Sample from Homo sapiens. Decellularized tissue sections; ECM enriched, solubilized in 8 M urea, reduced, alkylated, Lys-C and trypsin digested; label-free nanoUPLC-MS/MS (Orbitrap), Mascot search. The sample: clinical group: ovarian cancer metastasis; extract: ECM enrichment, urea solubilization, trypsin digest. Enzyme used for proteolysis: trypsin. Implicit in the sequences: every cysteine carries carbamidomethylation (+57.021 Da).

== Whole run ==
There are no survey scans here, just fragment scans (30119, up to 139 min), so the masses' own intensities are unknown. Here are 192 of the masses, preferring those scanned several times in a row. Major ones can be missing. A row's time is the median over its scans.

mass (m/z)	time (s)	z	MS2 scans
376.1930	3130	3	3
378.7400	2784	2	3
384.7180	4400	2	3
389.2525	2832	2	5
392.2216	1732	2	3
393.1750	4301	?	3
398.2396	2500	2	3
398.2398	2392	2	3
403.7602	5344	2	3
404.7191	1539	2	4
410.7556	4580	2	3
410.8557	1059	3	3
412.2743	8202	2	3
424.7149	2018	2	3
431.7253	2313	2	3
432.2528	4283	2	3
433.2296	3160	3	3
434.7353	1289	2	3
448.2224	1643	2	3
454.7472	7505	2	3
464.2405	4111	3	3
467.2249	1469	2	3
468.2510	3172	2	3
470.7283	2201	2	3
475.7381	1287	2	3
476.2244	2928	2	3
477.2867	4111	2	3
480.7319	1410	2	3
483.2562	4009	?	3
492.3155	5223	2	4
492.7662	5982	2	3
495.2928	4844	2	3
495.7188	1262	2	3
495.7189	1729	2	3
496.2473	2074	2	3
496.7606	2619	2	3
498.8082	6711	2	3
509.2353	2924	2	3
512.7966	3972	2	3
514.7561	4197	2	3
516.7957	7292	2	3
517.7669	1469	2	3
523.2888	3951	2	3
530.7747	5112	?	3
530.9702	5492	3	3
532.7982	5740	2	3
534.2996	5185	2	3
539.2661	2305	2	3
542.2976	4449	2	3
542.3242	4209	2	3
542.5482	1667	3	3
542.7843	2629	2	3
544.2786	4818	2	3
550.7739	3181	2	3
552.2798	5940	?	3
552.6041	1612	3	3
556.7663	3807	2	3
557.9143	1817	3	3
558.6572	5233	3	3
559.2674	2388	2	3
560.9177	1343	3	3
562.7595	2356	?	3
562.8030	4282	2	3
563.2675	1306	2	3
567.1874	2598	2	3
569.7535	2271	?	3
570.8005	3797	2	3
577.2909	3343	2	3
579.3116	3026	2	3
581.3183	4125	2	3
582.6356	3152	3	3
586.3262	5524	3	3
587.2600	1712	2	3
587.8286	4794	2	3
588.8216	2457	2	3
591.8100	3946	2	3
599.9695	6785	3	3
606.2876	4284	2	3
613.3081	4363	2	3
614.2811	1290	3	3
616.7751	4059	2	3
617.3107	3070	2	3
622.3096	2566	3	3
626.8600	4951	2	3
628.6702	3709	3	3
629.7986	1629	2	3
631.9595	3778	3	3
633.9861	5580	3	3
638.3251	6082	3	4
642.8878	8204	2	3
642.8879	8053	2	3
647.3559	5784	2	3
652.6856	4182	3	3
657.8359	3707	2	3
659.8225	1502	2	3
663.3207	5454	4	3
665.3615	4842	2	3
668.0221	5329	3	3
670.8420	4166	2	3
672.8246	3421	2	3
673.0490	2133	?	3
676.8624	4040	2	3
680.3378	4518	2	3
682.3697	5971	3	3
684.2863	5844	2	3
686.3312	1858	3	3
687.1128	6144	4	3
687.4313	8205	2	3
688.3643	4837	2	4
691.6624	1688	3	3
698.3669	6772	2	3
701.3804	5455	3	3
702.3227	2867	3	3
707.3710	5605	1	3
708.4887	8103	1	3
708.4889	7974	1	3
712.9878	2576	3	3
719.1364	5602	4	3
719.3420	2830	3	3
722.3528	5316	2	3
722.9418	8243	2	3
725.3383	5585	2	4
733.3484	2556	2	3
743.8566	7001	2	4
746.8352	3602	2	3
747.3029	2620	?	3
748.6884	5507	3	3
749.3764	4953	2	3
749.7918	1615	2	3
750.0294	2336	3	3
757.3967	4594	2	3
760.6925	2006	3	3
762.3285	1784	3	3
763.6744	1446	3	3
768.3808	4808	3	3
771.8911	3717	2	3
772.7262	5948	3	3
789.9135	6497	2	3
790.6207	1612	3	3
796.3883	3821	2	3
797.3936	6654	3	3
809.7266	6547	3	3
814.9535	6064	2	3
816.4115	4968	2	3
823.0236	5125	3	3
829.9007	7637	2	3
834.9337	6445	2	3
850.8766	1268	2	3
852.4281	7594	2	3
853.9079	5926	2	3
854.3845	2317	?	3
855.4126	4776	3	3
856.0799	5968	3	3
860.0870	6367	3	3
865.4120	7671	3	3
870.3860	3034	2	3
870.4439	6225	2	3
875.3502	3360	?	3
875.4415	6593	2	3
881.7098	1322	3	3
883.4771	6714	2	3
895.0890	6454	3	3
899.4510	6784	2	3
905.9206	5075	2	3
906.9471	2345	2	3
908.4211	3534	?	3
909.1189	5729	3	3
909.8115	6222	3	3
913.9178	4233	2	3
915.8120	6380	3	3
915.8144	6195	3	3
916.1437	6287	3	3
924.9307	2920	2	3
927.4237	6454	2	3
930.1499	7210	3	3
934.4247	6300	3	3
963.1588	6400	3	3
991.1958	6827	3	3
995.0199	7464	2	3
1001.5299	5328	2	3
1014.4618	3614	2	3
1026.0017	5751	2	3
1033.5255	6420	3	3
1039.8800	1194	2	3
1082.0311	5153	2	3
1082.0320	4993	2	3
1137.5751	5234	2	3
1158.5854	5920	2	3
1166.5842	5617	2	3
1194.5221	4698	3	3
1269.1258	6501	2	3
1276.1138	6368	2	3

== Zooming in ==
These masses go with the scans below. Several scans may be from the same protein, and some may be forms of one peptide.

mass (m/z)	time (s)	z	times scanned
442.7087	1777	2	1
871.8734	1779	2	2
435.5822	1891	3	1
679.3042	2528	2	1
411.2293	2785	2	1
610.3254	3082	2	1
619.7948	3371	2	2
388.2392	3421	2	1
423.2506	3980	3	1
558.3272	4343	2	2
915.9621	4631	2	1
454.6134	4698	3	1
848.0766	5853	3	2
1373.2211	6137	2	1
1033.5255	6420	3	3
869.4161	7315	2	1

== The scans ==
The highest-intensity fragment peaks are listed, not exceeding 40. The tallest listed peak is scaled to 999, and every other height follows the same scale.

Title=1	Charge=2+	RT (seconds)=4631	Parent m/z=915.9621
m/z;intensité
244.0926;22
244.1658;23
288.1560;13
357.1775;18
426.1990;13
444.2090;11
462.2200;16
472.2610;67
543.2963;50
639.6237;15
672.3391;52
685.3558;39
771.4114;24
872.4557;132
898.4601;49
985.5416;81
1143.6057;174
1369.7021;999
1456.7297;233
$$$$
Shortlist:
#1 SSSLSPEGTLTVEAPMPK (99%)
From: Heat shock protein beta-1 (HSPB1, P04792)
Marked peaks: y13 at 1369.70, b15 at 1456.73, y11 at 1143.61, y8 at 872.46, y9 at 985.54, y4 at 472.26, y6 at 672.34, y5 at 543.30, y13 2+ at 685.36, y7 at 771.41, y2 at 244.17, b3-H2O at 244.09, b4-H2O at 357.18, b5 at 462.22, int. SSL at 288.16, b5-H2O at 444.21

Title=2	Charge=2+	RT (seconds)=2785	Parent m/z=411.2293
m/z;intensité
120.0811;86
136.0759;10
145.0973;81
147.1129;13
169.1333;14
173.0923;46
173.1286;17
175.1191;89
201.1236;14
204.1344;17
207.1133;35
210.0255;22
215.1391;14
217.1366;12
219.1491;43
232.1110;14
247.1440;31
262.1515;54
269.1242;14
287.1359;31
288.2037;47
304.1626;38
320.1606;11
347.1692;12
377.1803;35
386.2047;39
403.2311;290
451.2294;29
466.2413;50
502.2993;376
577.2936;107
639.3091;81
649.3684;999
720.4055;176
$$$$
Shortlist:
#1 TAFVVER (99%)
From: Very long-chain specific acyl-CoA dehydrogenase, mitochondrial (ACADVL, P49748)
Marked peaks: y5 at 649.37, y4 at 502.30, y3 at 403.23, y6 at 720.41, y1 at 175.12, immonium F at 120.08, a2 at 145.10, b2 at 173.09, int. FV-CO at 219.15, y3-NH3 at 386.20, y2 at 304.16, int. FV at 247.14, y2-NH3 at 287.14, b3 at 320.16

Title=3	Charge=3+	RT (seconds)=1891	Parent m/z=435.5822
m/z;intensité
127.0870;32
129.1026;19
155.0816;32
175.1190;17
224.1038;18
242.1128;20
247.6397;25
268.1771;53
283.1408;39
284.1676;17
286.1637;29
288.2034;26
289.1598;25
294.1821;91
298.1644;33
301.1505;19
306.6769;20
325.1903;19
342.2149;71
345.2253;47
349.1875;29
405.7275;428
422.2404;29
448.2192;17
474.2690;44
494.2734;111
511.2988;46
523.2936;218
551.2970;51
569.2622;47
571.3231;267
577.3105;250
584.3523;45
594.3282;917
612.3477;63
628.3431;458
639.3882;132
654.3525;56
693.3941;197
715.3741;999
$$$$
Shortlist:
#1 KRPETVATQFK (99%)
From: Unconventional myosin-Ic (MYO1C, O00159)
Marked peaks: y5 at 594.33, y4 at 523.29, y6 at 693.39, b4-NH3 at 494.27, y2 at 294.18, b5 at 612.35, b2-NH3 at 268.18, b4 at 511.30, a5 at 584.35, int. ATQ-H2O at 283.14, b5-NH3 2+ at 298.16, y3 at 422.24, b4-NH3 2+ at 247.64, b5 2+ at 306.68, int. ATQ at 301.15, y1-H2O at 129.10, int. ATQF at 448.22

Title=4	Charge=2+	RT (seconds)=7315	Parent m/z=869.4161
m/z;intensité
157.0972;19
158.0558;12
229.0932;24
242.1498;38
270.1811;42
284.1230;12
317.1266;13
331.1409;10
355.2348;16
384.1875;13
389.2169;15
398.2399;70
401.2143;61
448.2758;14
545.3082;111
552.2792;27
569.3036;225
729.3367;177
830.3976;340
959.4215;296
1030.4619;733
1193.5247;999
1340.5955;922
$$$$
Shortlist:
#1 [Carbamyl]-LLQFYAETCPAPER (90%)
From: Unconventional myosin-Ic (MYO1C, O00159)
Marked peaks: y10 at 1193.52, y11 at 1340.60, y9 at 1030.46, y8 at 959.42, y5 at 569.30, y6 at 729.34, b4 at 545.31, b3 at 398.24, y3 at 401.21, b2 at 270.18, int. LQ at 242.15, y5-NH3 at 552.28, b1 at 157.10, int. LQF at 389.22, y3-NH3 at 384.19

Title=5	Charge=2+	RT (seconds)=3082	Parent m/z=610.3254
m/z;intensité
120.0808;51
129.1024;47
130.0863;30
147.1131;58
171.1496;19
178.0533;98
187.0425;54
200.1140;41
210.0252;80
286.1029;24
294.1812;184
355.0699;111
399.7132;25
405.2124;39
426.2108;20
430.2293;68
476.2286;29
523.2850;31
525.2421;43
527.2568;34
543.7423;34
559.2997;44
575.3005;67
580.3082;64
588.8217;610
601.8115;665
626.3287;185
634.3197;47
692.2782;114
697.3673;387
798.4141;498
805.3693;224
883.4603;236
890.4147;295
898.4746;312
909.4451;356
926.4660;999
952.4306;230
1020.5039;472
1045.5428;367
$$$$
Relative to scan 3, the neutral mass is about 85.09 Da lighter. Shared peaks include that scan's y2 and y4. Moved by the same mass: that scan's b4 to 426.21 (b3 here), b5 to 527.26 (b4 here).
Shortlist:
#1 [Carbamyl]-RPETVATQFK (70%)
From: Unconventional myosin-Ic (MYO1C, O00159), if the peptide is right
Marked peaks: b8 at 926.47, p-NH3 2+ at 601.81, b7 at 798.41, b6 at 697.37, b8-NH3 at 909.45, a8 at 898.47, b5 at 626.33, y2 at 294.18, y1 at 147.11, immonium F at 120.08, y1-H2O at 129.10, b1 at 200.11, y3-NH3 at 405.21, b4 at 527.26, y4 at 523.29, y1-NH3 at 130.09, b7 2+ at 399.71, b3 at 426.21

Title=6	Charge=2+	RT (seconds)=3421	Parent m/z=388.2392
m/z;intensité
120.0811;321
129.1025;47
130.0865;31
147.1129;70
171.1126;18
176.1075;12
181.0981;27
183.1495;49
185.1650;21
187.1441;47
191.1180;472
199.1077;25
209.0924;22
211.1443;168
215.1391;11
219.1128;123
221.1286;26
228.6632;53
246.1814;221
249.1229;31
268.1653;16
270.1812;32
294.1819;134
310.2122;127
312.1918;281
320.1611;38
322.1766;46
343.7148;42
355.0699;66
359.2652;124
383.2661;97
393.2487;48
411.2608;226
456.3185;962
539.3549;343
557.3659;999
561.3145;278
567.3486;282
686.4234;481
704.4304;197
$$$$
Shortlist:
#1 AFTPLVK (99%)
From: Decorin (DCN, P07585)
Marked peaks: y5 at 557.37, y4 at 456.32, y6-H2O at 686.42, a2 at 191.12, y5-H2O at 539.35, immonium F at 120.08, int. TPL at 312.19, int. TPLV at 411.26, y2 at 246.18, y6 at 704.43, int. PL at 211.14, int. TPL-H2O at 294.18, int. PLV at 310.21, y3 at 359.27, b2 at 219.11, y1 at 147.11, y4 2+ at 228.66, int. PL-CO at 183.15, y1-H2O at 129.10, y6-H2O 2+ at 343.71, b3 at 320.16, y5-H2O 2+ at 270.18, int. FT at 249.12, y1-NH3 at 130.09, int. TP-H2O at 181.10, int. FT-CO at 221.13, int. TP at 199.11, int. TP-CO at 171.11

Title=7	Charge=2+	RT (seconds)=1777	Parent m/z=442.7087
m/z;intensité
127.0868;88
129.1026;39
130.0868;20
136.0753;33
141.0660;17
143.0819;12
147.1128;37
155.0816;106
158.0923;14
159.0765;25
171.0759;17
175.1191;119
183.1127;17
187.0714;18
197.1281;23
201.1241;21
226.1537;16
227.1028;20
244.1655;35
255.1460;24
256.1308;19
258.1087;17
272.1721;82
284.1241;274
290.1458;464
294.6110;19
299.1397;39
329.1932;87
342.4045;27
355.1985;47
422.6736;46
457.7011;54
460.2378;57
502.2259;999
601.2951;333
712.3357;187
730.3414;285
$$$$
Shortlist:
#1 GPEVPDDR (99%)
From: Decorin (DCN, P07585)
Marked peaks: y4 at 502.23, y2 at 290.15, y5 at 601.30, y6 at 730.34, b3 at 284.12, y1 at 175.12, b2 at 155.08, a2 at 127.09, int. VP at 197.13, int. PE at 227.10, a3 at 256.13, y1-NH3 at 158.09

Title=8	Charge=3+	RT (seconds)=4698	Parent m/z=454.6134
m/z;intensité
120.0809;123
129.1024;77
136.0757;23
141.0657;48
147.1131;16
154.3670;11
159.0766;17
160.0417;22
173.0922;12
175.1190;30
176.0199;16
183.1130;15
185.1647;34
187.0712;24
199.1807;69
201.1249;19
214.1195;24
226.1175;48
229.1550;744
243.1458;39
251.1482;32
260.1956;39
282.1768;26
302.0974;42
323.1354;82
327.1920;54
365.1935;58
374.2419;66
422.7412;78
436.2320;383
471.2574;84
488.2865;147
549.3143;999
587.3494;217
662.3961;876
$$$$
Shortlist:
#1 NLHALILVNNKI (99%)
From: Decorin (DCN, P07585)
Marked peaks: b5 at 549.31, b6 at 662.40, b4 at 436.23, y5 at 587.35, y4 at 488.29, y4-NH3 at 471.26, y3 at 374.24, b3 at 365.19, int. NK at 243.15, y2 at 260.20, int. LH at 251.15, int. VN at 214.12

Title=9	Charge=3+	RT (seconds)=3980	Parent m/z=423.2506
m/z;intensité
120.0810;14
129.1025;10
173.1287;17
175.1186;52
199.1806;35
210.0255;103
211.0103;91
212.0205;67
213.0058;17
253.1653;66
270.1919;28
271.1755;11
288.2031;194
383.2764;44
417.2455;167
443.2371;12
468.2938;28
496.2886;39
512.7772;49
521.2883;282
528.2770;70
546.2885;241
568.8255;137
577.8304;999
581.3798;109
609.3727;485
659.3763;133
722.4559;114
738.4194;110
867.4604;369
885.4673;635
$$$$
Shortlist:
#1 LLRPELEELR (99%)
From: NADH-cytochrome b5 reductase 3 (CYB5R3, P00387)
Marked peaks: y9 2+ at 577.83, y7 at 885.47, b5 at 609.37, y7-H2O at 867.46, y8 2+ at 521.29, y4 at 546.29, y2 at 288.20, y3 at 417.25, y9-H2O 2+ at 568.83, y5 at 659.38, b6 at 722.46, a5 at 581.38, y4-H2O at 528.28, y1 at 175.12, y8-NH3 2+ at 512.78, b3 at 383.28, int. LRPE at 496.29, a2 at 199.18, y2-H2O at 270.19, y7 2+ at 443.24, y2-NH3 at 271.18

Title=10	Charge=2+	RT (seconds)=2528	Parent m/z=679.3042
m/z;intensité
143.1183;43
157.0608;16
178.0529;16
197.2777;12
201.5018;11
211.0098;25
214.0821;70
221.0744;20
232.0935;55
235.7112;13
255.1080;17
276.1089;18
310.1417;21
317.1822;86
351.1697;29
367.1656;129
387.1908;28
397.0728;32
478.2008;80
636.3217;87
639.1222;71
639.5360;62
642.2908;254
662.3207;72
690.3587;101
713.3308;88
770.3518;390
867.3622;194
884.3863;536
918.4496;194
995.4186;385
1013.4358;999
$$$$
Shortlist:
#1 SSGIENGAFQGM[Dioxidation]K (90%)
From: Decorin (DCN, P07585)
Marked peaks: y9 at 1013.44, y8 at 884.39, y7 at 770.35, y9-H2O at 995.42, y5 at 642.29, y8-NH3 at 867.36, y3 at 367.17, y6 at 713.33, y4-NH3 at 478.20, b3-H2O at 214.08, b3 at 232.09, int. SGIE at 387.19, y2 at 310.14, b2-H2O at 157.06

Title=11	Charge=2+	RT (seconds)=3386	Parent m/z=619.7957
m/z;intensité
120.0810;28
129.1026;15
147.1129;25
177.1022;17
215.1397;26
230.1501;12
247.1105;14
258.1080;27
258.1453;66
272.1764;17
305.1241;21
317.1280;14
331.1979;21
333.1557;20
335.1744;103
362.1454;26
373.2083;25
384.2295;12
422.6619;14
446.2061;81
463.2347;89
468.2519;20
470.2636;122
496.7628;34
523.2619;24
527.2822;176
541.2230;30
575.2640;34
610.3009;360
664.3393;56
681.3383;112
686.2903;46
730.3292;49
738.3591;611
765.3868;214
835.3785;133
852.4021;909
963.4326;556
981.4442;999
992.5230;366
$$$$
Shortlist:
#1 SGIENGAFQGMK (99%)
From: Decorin (DCN, P07585)
Marked peaks: y9 at 981.44, y8 at 852.40, y7 at 738.36, y9-H2O at 963.43, y5 at 610.30, y8-NH3 at 835.38, y6 at 681.34, y3 at 335.17, y4 at 463.23, y4-NH3 at 446.21, b3 at 258.15, b6-NH3 at 541.22, immonium F at 120.08, y1 at 147.11, int. FQG at 333.16, y1-H2O at 129.10, int. QGM at 317.13, a3 at 230.15

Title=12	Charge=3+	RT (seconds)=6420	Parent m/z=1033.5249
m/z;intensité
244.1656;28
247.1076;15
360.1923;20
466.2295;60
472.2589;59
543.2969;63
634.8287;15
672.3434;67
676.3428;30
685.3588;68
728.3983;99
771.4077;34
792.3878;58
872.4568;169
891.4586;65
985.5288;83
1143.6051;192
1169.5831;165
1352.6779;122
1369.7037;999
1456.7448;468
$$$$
Against scan 1, this peptide measures about 1267.64 Da heavier. The peaks in common include scan 1's y4, y5, y6, y7, y8, y11, y13 and y13 2+.
Shortlist:
#1 YTLPPGVDPTQVSSSLSPEGTLTVEAPMPK (90%)
From: Heat shock protein beta-1 (HSPB1, P04792)
Marked peaks: y13 at 1369.70, y14 at 1456.74, y11 at 1143.61, y8 at 872.46, b11 at 1169.58, y13-NH3 at 1352.68, b7 at 728.40, y13 2+ at 685.36, y6 at 672.34, y5 at 543.30, int. PPGVD at 466.23, y4 at 472.26, y7 at 771.41, y2 at 244.17, b3-H2O at 360.19, b2-H2O at 247.11

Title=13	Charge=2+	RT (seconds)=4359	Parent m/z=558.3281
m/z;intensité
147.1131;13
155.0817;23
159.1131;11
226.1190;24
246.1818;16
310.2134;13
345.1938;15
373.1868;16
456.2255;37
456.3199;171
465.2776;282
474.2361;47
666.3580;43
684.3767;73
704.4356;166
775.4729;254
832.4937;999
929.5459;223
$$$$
Relative to scan 6, the neutral mass is about 340.18 Da heavier. The peaks in common include scan 6's y1, y2, y4 and y6.
Shortlist:
#1 VSPGAFTPLVK (99%)
From: Decorin (DCN, P07585)
Marked peaks: y8 at 832.49, y9 2+ at 465.28, y7 at 775.47, y9 at 929.55, y4 at 456.32, y6 at 704.44, int. PGAFT at 474.24, int. PGA at 226.12, int. PG at 155.08, y2 at 246.18, int. PGAF at 373.19, int. PLV at 310.21, y1 at 147.11, a2 at 159.11

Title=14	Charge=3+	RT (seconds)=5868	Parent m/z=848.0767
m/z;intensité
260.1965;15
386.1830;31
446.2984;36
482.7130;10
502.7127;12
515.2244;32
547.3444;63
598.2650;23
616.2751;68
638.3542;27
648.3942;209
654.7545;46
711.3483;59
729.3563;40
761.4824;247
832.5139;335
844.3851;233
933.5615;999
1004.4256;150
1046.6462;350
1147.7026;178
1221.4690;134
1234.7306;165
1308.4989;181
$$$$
Shortlist:
#1 TFHETLDCCGSSTLTALTTSVLK (99%)
From: CD81 antigen (CD81, P60033)
Marked peaks: y9 at 933.56, y10 at 1046.65, y8 at 832.51, y7 at 761.48, b7 at 844.39, y6 at 648.39, b11 at 1308.50, y11 at 1147.70, y12 at 1234.73, b8 at 1004.43, b10 at 1221.47, b5 at 616.28, y5 at 547.34, b6-H2O at 711.35, b11 2+ at 654.75, b6 at 729.36, y4 at 446.30, b4 at 515.22, b3 at 386.18, b5-H2O at 598.27, y2 at 260.20, b8 2+ at 502.71

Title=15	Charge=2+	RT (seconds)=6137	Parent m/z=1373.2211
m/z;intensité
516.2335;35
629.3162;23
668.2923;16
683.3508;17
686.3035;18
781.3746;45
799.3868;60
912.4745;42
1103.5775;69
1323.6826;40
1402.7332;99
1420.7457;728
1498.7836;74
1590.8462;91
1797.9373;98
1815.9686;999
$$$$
Shortlist:
#1 IADTN[Deamidated]ITSIPQGLPPSLTELHLDGNK (90%)
From: Decorin (DCN, P07585)
Marked peaks: y17 at 1815.97, y13 at 1420.75, y13-H2O at 1402.73, y17-H2O at 1797.94, y15 at 1590.85, b8-H2O at 799.39, b9-H2O at 912.47, y12 at 1323.68, b5 at 516.23, b6 at 629.32, y6 at 683.35

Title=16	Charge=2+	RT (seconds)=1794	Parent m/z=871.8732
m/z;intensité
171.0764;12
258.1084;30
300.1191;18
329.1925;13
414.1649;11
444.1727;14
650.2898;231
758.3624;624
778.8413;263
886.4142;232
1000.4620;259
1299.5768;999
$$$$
Shortlist:
#1 GEP[Oxidation]GSP[Oxidation]GENGAP[Oxidation]GQMGPR (35%)
From: Collagen alpha-1(I) chain (COL1A1, P02452), if the peptide is right
Marked peaks: y13 at 1299.58, y7 at 758.36, y16 2+ at 778.84, y10 at 1000.46, y9 at 886.41, y13 2+ at 650.29, int. P[Oxidation]GS at 258.11, b3 at 300.12, b5 at 444.17, y3 at 329.19, int. P[Oxidation]G at 171.08, int. P[Oxidation]GEN at 414.16

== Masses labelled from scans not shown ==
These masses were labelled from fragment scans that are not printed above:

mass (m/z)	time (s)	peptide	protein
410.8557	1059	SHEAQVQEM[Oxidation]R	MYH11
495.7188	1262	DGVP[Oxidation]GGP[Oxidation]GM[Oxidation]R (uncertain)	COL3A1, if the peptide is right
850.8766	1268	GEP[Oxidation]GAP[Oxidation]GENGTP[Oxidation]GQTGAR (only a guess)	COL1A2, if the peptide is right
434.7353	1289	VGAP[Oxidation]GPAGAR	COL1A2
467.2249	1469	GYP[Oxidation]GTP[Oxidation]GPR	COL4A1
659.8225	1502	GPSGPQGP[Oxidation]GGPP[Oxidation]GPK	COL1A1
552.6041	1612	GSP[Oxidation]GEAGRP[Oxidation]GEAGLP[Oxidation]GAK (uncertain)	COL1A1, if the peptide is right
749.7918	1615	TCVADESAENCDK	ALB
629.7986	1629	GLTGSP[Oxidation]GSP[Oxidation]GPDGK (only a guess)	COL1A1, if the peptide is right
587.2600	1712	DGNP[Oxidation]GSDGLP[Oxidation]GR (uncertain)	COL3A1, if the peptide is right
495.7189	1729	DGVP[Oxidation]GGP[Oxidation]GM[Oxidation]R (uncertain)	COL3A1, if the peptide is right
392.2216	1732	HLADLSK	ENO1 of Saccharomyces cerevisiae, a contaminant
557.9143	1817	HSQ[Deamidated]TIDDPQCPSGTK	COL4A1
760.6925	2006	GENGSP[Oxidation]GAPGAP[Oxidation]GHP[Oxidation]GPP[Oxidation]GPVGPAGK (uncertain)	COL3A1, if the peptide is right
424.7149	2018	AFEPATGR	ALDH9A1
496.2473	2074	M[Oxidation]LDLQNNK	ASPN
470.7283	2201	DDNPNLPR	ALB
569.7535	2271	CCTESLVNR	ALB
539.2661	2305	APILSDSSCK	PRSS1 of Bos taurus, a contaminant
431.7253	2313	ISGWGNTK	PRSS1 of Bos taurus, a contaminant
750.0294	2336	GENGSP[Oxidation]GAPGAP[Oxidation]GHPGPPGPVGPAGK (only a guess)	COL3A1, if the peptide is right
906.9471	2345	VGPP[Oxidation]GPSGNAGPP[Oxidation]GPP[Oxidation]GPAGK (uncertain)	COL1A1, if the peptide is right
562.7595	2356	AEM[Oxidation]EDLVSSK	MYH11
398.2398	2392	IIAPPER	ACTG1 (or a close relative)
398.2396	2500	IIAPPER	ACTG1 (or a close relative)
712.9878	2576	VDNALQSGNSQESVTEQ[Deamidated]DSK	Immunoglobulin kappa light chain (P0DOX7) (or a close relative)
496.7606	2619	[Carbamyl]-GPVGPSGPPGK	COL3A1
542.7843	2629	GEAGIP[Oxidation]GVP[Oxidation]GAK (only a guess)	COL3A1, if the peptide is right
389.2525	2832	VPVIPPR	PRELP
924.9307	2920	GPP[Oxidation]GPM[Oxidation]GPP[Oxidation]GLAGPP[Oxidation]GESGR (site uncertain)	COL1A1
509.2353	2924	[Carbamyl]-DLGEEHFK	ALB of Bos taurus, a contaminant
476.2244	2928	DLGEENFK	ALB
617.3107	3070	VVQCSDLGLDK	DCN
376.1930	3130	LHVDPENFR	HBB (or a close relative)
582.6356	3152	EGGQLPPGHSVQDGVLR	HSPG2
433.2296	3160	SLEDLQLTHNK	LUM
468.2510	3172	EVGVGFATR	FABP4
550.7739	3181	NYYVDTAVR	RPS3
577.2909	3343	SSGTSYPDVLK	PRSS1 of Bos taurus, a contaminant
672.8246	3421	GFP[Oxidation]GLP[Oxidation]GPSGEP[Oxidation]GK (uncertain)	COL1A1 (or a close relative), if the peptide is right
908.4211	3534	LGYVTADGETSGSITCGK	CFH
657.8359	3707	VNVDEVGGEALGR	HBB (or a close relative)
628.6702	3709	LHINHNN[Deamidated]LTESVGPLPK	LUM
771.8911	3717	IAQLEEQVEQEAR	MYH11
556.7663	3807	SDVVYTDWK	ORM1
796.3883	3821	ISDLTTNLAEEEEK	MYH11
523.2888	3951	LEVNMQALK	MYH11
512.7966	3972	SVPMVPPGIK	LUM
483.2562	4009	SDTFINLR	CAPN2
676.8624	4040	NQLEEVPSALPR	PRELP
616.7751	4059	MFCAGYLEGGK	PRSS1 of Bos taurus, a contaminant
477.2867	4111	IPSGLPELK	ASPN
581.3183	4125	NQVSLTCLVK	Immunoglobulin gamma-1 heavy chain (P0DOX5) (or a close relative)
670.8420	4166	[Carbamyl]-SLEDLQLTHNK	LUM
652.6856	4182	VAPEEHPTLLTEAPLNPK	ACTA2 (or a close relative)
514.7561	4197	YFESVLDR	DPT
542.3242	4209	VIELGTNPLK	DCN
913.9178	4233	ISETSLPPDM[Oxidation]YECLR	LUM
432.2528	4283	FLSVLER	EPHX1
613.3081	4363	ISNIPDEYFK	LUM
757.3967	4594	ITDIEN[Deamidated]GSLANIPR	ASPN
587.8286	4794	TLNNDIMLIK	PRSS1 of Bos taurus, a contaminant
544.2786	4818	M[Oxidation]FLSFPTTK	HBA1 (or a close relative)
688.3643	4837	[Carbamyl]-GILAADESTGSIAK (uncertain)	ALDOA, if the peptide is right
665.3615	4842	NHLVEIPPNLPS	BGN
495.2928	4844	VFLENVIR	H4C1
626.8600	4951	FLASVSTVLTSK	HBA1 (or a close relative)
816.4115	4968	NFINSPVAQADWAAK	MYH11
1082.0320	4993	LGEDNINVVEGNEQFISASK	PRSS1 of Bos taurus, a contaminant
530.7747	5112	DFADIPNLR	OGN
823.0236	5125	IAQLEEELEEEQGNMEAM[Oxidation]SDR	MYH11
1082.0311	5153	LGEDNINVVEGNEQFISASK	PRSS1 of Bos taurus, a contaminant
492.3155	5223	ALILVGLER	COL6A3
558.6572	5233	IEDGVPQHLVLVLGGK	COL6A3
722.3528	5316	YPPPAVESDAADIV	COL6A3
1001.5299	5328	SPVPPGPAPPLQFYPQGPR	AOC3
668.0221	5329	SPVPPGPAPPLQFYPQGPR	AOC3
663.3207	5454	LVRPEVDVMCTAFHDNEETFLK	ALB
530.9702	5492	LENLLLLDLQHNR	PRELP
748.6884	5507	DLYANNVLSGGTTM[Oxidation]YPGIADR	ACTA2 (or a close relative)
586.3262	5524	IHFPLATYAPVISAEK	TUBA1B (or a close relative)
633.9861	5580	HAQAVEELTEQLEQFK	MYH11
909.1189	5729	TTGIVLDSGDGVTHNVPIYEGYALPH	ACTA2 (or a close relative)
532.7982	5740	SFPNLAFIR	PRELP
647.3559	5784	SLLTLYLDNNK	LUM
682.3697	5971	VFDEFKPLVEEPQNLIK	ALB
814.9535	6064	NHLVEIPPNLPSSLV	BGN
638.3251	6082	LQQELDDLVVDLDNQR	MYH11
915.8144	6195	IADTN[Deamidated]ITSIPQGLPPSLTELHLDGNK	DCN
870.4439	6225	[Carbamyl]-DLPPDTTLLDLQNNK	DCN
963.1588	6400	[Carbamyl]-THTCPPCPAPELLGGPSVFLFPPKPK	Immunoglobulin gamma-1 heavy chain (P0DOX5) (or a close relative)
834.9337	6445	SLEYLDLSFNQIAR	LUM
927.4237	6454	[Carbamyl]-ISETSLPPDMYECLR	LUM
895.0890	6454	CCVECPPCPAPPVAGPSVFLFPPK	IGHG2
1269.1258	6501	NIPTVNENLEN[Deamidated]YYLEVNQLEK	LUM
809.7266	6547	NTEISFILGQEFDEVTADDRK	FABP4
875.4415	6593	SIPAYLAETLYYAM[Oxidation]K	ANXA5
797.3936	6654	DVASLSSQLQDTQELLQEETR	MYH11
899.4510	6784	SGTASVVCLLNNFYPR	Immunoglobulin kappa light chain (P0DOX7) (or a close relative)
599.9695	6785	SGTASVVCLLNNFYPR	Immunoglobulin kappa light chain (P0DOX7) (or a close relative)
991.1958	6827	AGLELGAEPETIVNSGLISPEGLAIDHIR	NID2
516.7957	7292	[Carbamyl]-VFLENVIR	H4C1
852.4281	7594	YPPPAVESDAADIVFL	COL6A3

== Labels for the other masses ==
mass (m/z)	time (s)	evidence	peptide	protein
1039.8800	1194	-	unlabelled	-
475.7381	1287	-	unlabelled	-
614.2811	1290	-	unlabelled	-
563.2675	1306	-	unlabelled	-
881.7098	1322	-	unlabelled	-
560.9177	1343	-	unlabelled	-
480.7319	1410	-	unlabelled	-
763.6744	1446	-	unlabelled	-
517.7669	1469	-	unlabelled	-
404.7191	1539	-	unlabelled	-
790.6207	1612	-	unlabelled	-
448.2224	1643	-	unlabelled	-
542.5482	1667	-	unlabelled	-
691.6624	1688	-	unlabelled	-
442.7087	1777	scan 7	GPEVPDDR	DCN
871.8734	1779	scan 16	GEP[Oxidation]GSP[Oxidation]GENGAP[Oxidation]GQMGPR (only a guess)	COL1A1, if the peptide is right
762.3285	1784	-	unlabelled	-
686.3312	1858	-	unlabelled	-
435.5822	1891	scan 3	KRPETVATQFK	MYO1C
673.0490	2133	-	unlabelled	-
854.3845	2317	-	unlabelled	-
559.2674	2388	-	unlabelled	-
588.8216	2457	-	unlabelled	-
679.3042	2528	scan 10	SSGIENGAFQGM[Dioxidation]K	DCN
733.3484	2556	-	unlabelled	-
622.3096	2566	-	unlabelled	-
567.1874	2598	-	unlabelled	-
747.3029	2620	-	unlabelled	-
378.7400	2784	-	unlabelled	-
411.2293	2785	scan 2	TAFVVER	ACADVL
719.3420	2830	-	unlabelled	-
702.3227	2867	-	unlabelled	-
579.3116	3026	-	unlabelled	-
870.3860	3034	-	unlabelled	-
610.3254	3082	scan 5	[Carbamyl]-RPETVATQFK (uncertain)	MYO1C, if the peptide is right
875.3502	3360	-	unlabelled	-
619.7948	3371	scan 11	SGIENGAFQGMK	DCN
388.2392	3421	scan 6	AFTPLVK	DCN
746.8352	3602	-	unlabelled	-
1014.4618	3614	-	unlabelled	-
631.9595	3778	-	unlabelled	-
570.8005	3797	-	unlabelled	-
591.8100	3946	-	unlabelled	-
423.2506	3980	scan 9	LLRPELEELR	CYB5R3
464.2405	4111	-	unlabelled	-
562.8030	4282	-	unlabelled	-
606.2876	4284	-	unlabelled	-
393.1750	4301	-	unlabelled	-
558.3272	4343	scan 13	VSPGAFTPLVK	DCN
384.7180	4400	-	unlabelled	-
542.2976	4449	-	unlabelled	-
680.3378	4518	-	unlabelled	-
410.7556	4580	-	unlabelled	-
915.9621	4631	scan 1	SSSLSPEGTLTVEAPMPK	HSPB1
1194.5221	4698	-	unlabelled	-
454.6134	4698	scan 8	NLHALILVNNKI	DCN
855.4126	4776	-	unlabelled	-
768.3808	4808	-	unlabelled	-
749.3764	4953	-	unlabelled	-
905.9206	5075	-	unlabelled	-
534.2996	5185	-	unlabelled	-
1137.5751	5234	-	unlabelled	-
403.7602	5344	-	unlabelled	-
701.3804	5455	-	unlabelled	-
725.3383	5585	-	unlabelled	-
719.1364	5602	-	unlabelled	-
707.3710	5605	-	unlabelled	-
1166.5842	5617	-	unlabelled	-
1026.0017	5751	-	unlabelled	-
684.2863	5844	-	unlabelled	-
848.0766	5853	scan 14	TFHETLDCCGSSTLTALTTSVLK	CD81
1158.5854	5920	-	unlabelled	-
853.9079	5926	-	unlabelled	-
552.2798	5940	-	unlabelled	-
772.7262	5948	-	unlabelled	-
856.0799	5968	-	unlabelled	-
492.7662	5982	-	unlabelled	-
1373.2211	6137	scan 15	IADTN[Deamidated]ITSIPQGLPPSLTELHLDGNK	DCN
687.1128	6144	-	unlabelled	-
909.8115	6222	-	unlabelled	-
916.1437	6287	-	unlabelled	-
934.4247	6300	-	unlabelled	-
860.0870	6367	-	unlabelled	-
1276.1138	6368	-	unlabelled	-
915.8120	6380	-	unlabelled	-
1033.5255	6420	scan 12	YTLPPGVDPTQVSSSLSPEGTLTVEAPMPK	HSPB1
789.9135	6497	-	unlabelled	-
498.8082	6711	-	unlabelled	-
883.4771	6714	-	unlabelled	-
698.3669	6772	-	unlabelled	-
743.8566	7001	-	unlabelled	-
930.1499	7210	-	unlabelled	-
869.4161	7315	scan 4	[Carbamyl]-LLQFYAETCPAPER	MYO1C
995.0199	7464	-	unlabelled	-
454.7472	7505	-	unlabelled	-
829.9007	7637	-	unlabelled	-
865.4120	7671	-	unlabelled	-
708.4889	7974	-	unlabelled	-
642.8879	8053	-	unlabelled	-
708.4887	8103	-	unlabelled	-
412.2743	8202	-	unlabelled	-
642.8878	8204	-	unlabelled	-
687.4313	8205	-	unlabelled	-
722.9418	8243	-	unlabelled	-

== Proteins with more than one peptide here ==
- Scans 1 and 12: 2 peptides of Heat shock protein beta-1 (HSPB1, P04792). These scans cover residues 142-171 of its 205 residues.
- Scans 3 and 4: 2 peptides of Unconventional myosin-Ic (MYO1C, O00159). These scans cover residues 153-166 and 595-605 of its 1063 residues. Scan 5 may belong here too.
- Scans 6, 7, 8, 10, 11, 13 and 15: 7 peptides of Decorin (DCN, P07585). These scans cover residues 37-44, 106-117, 120-130, 188-200 and 207-232 of its 359 residues.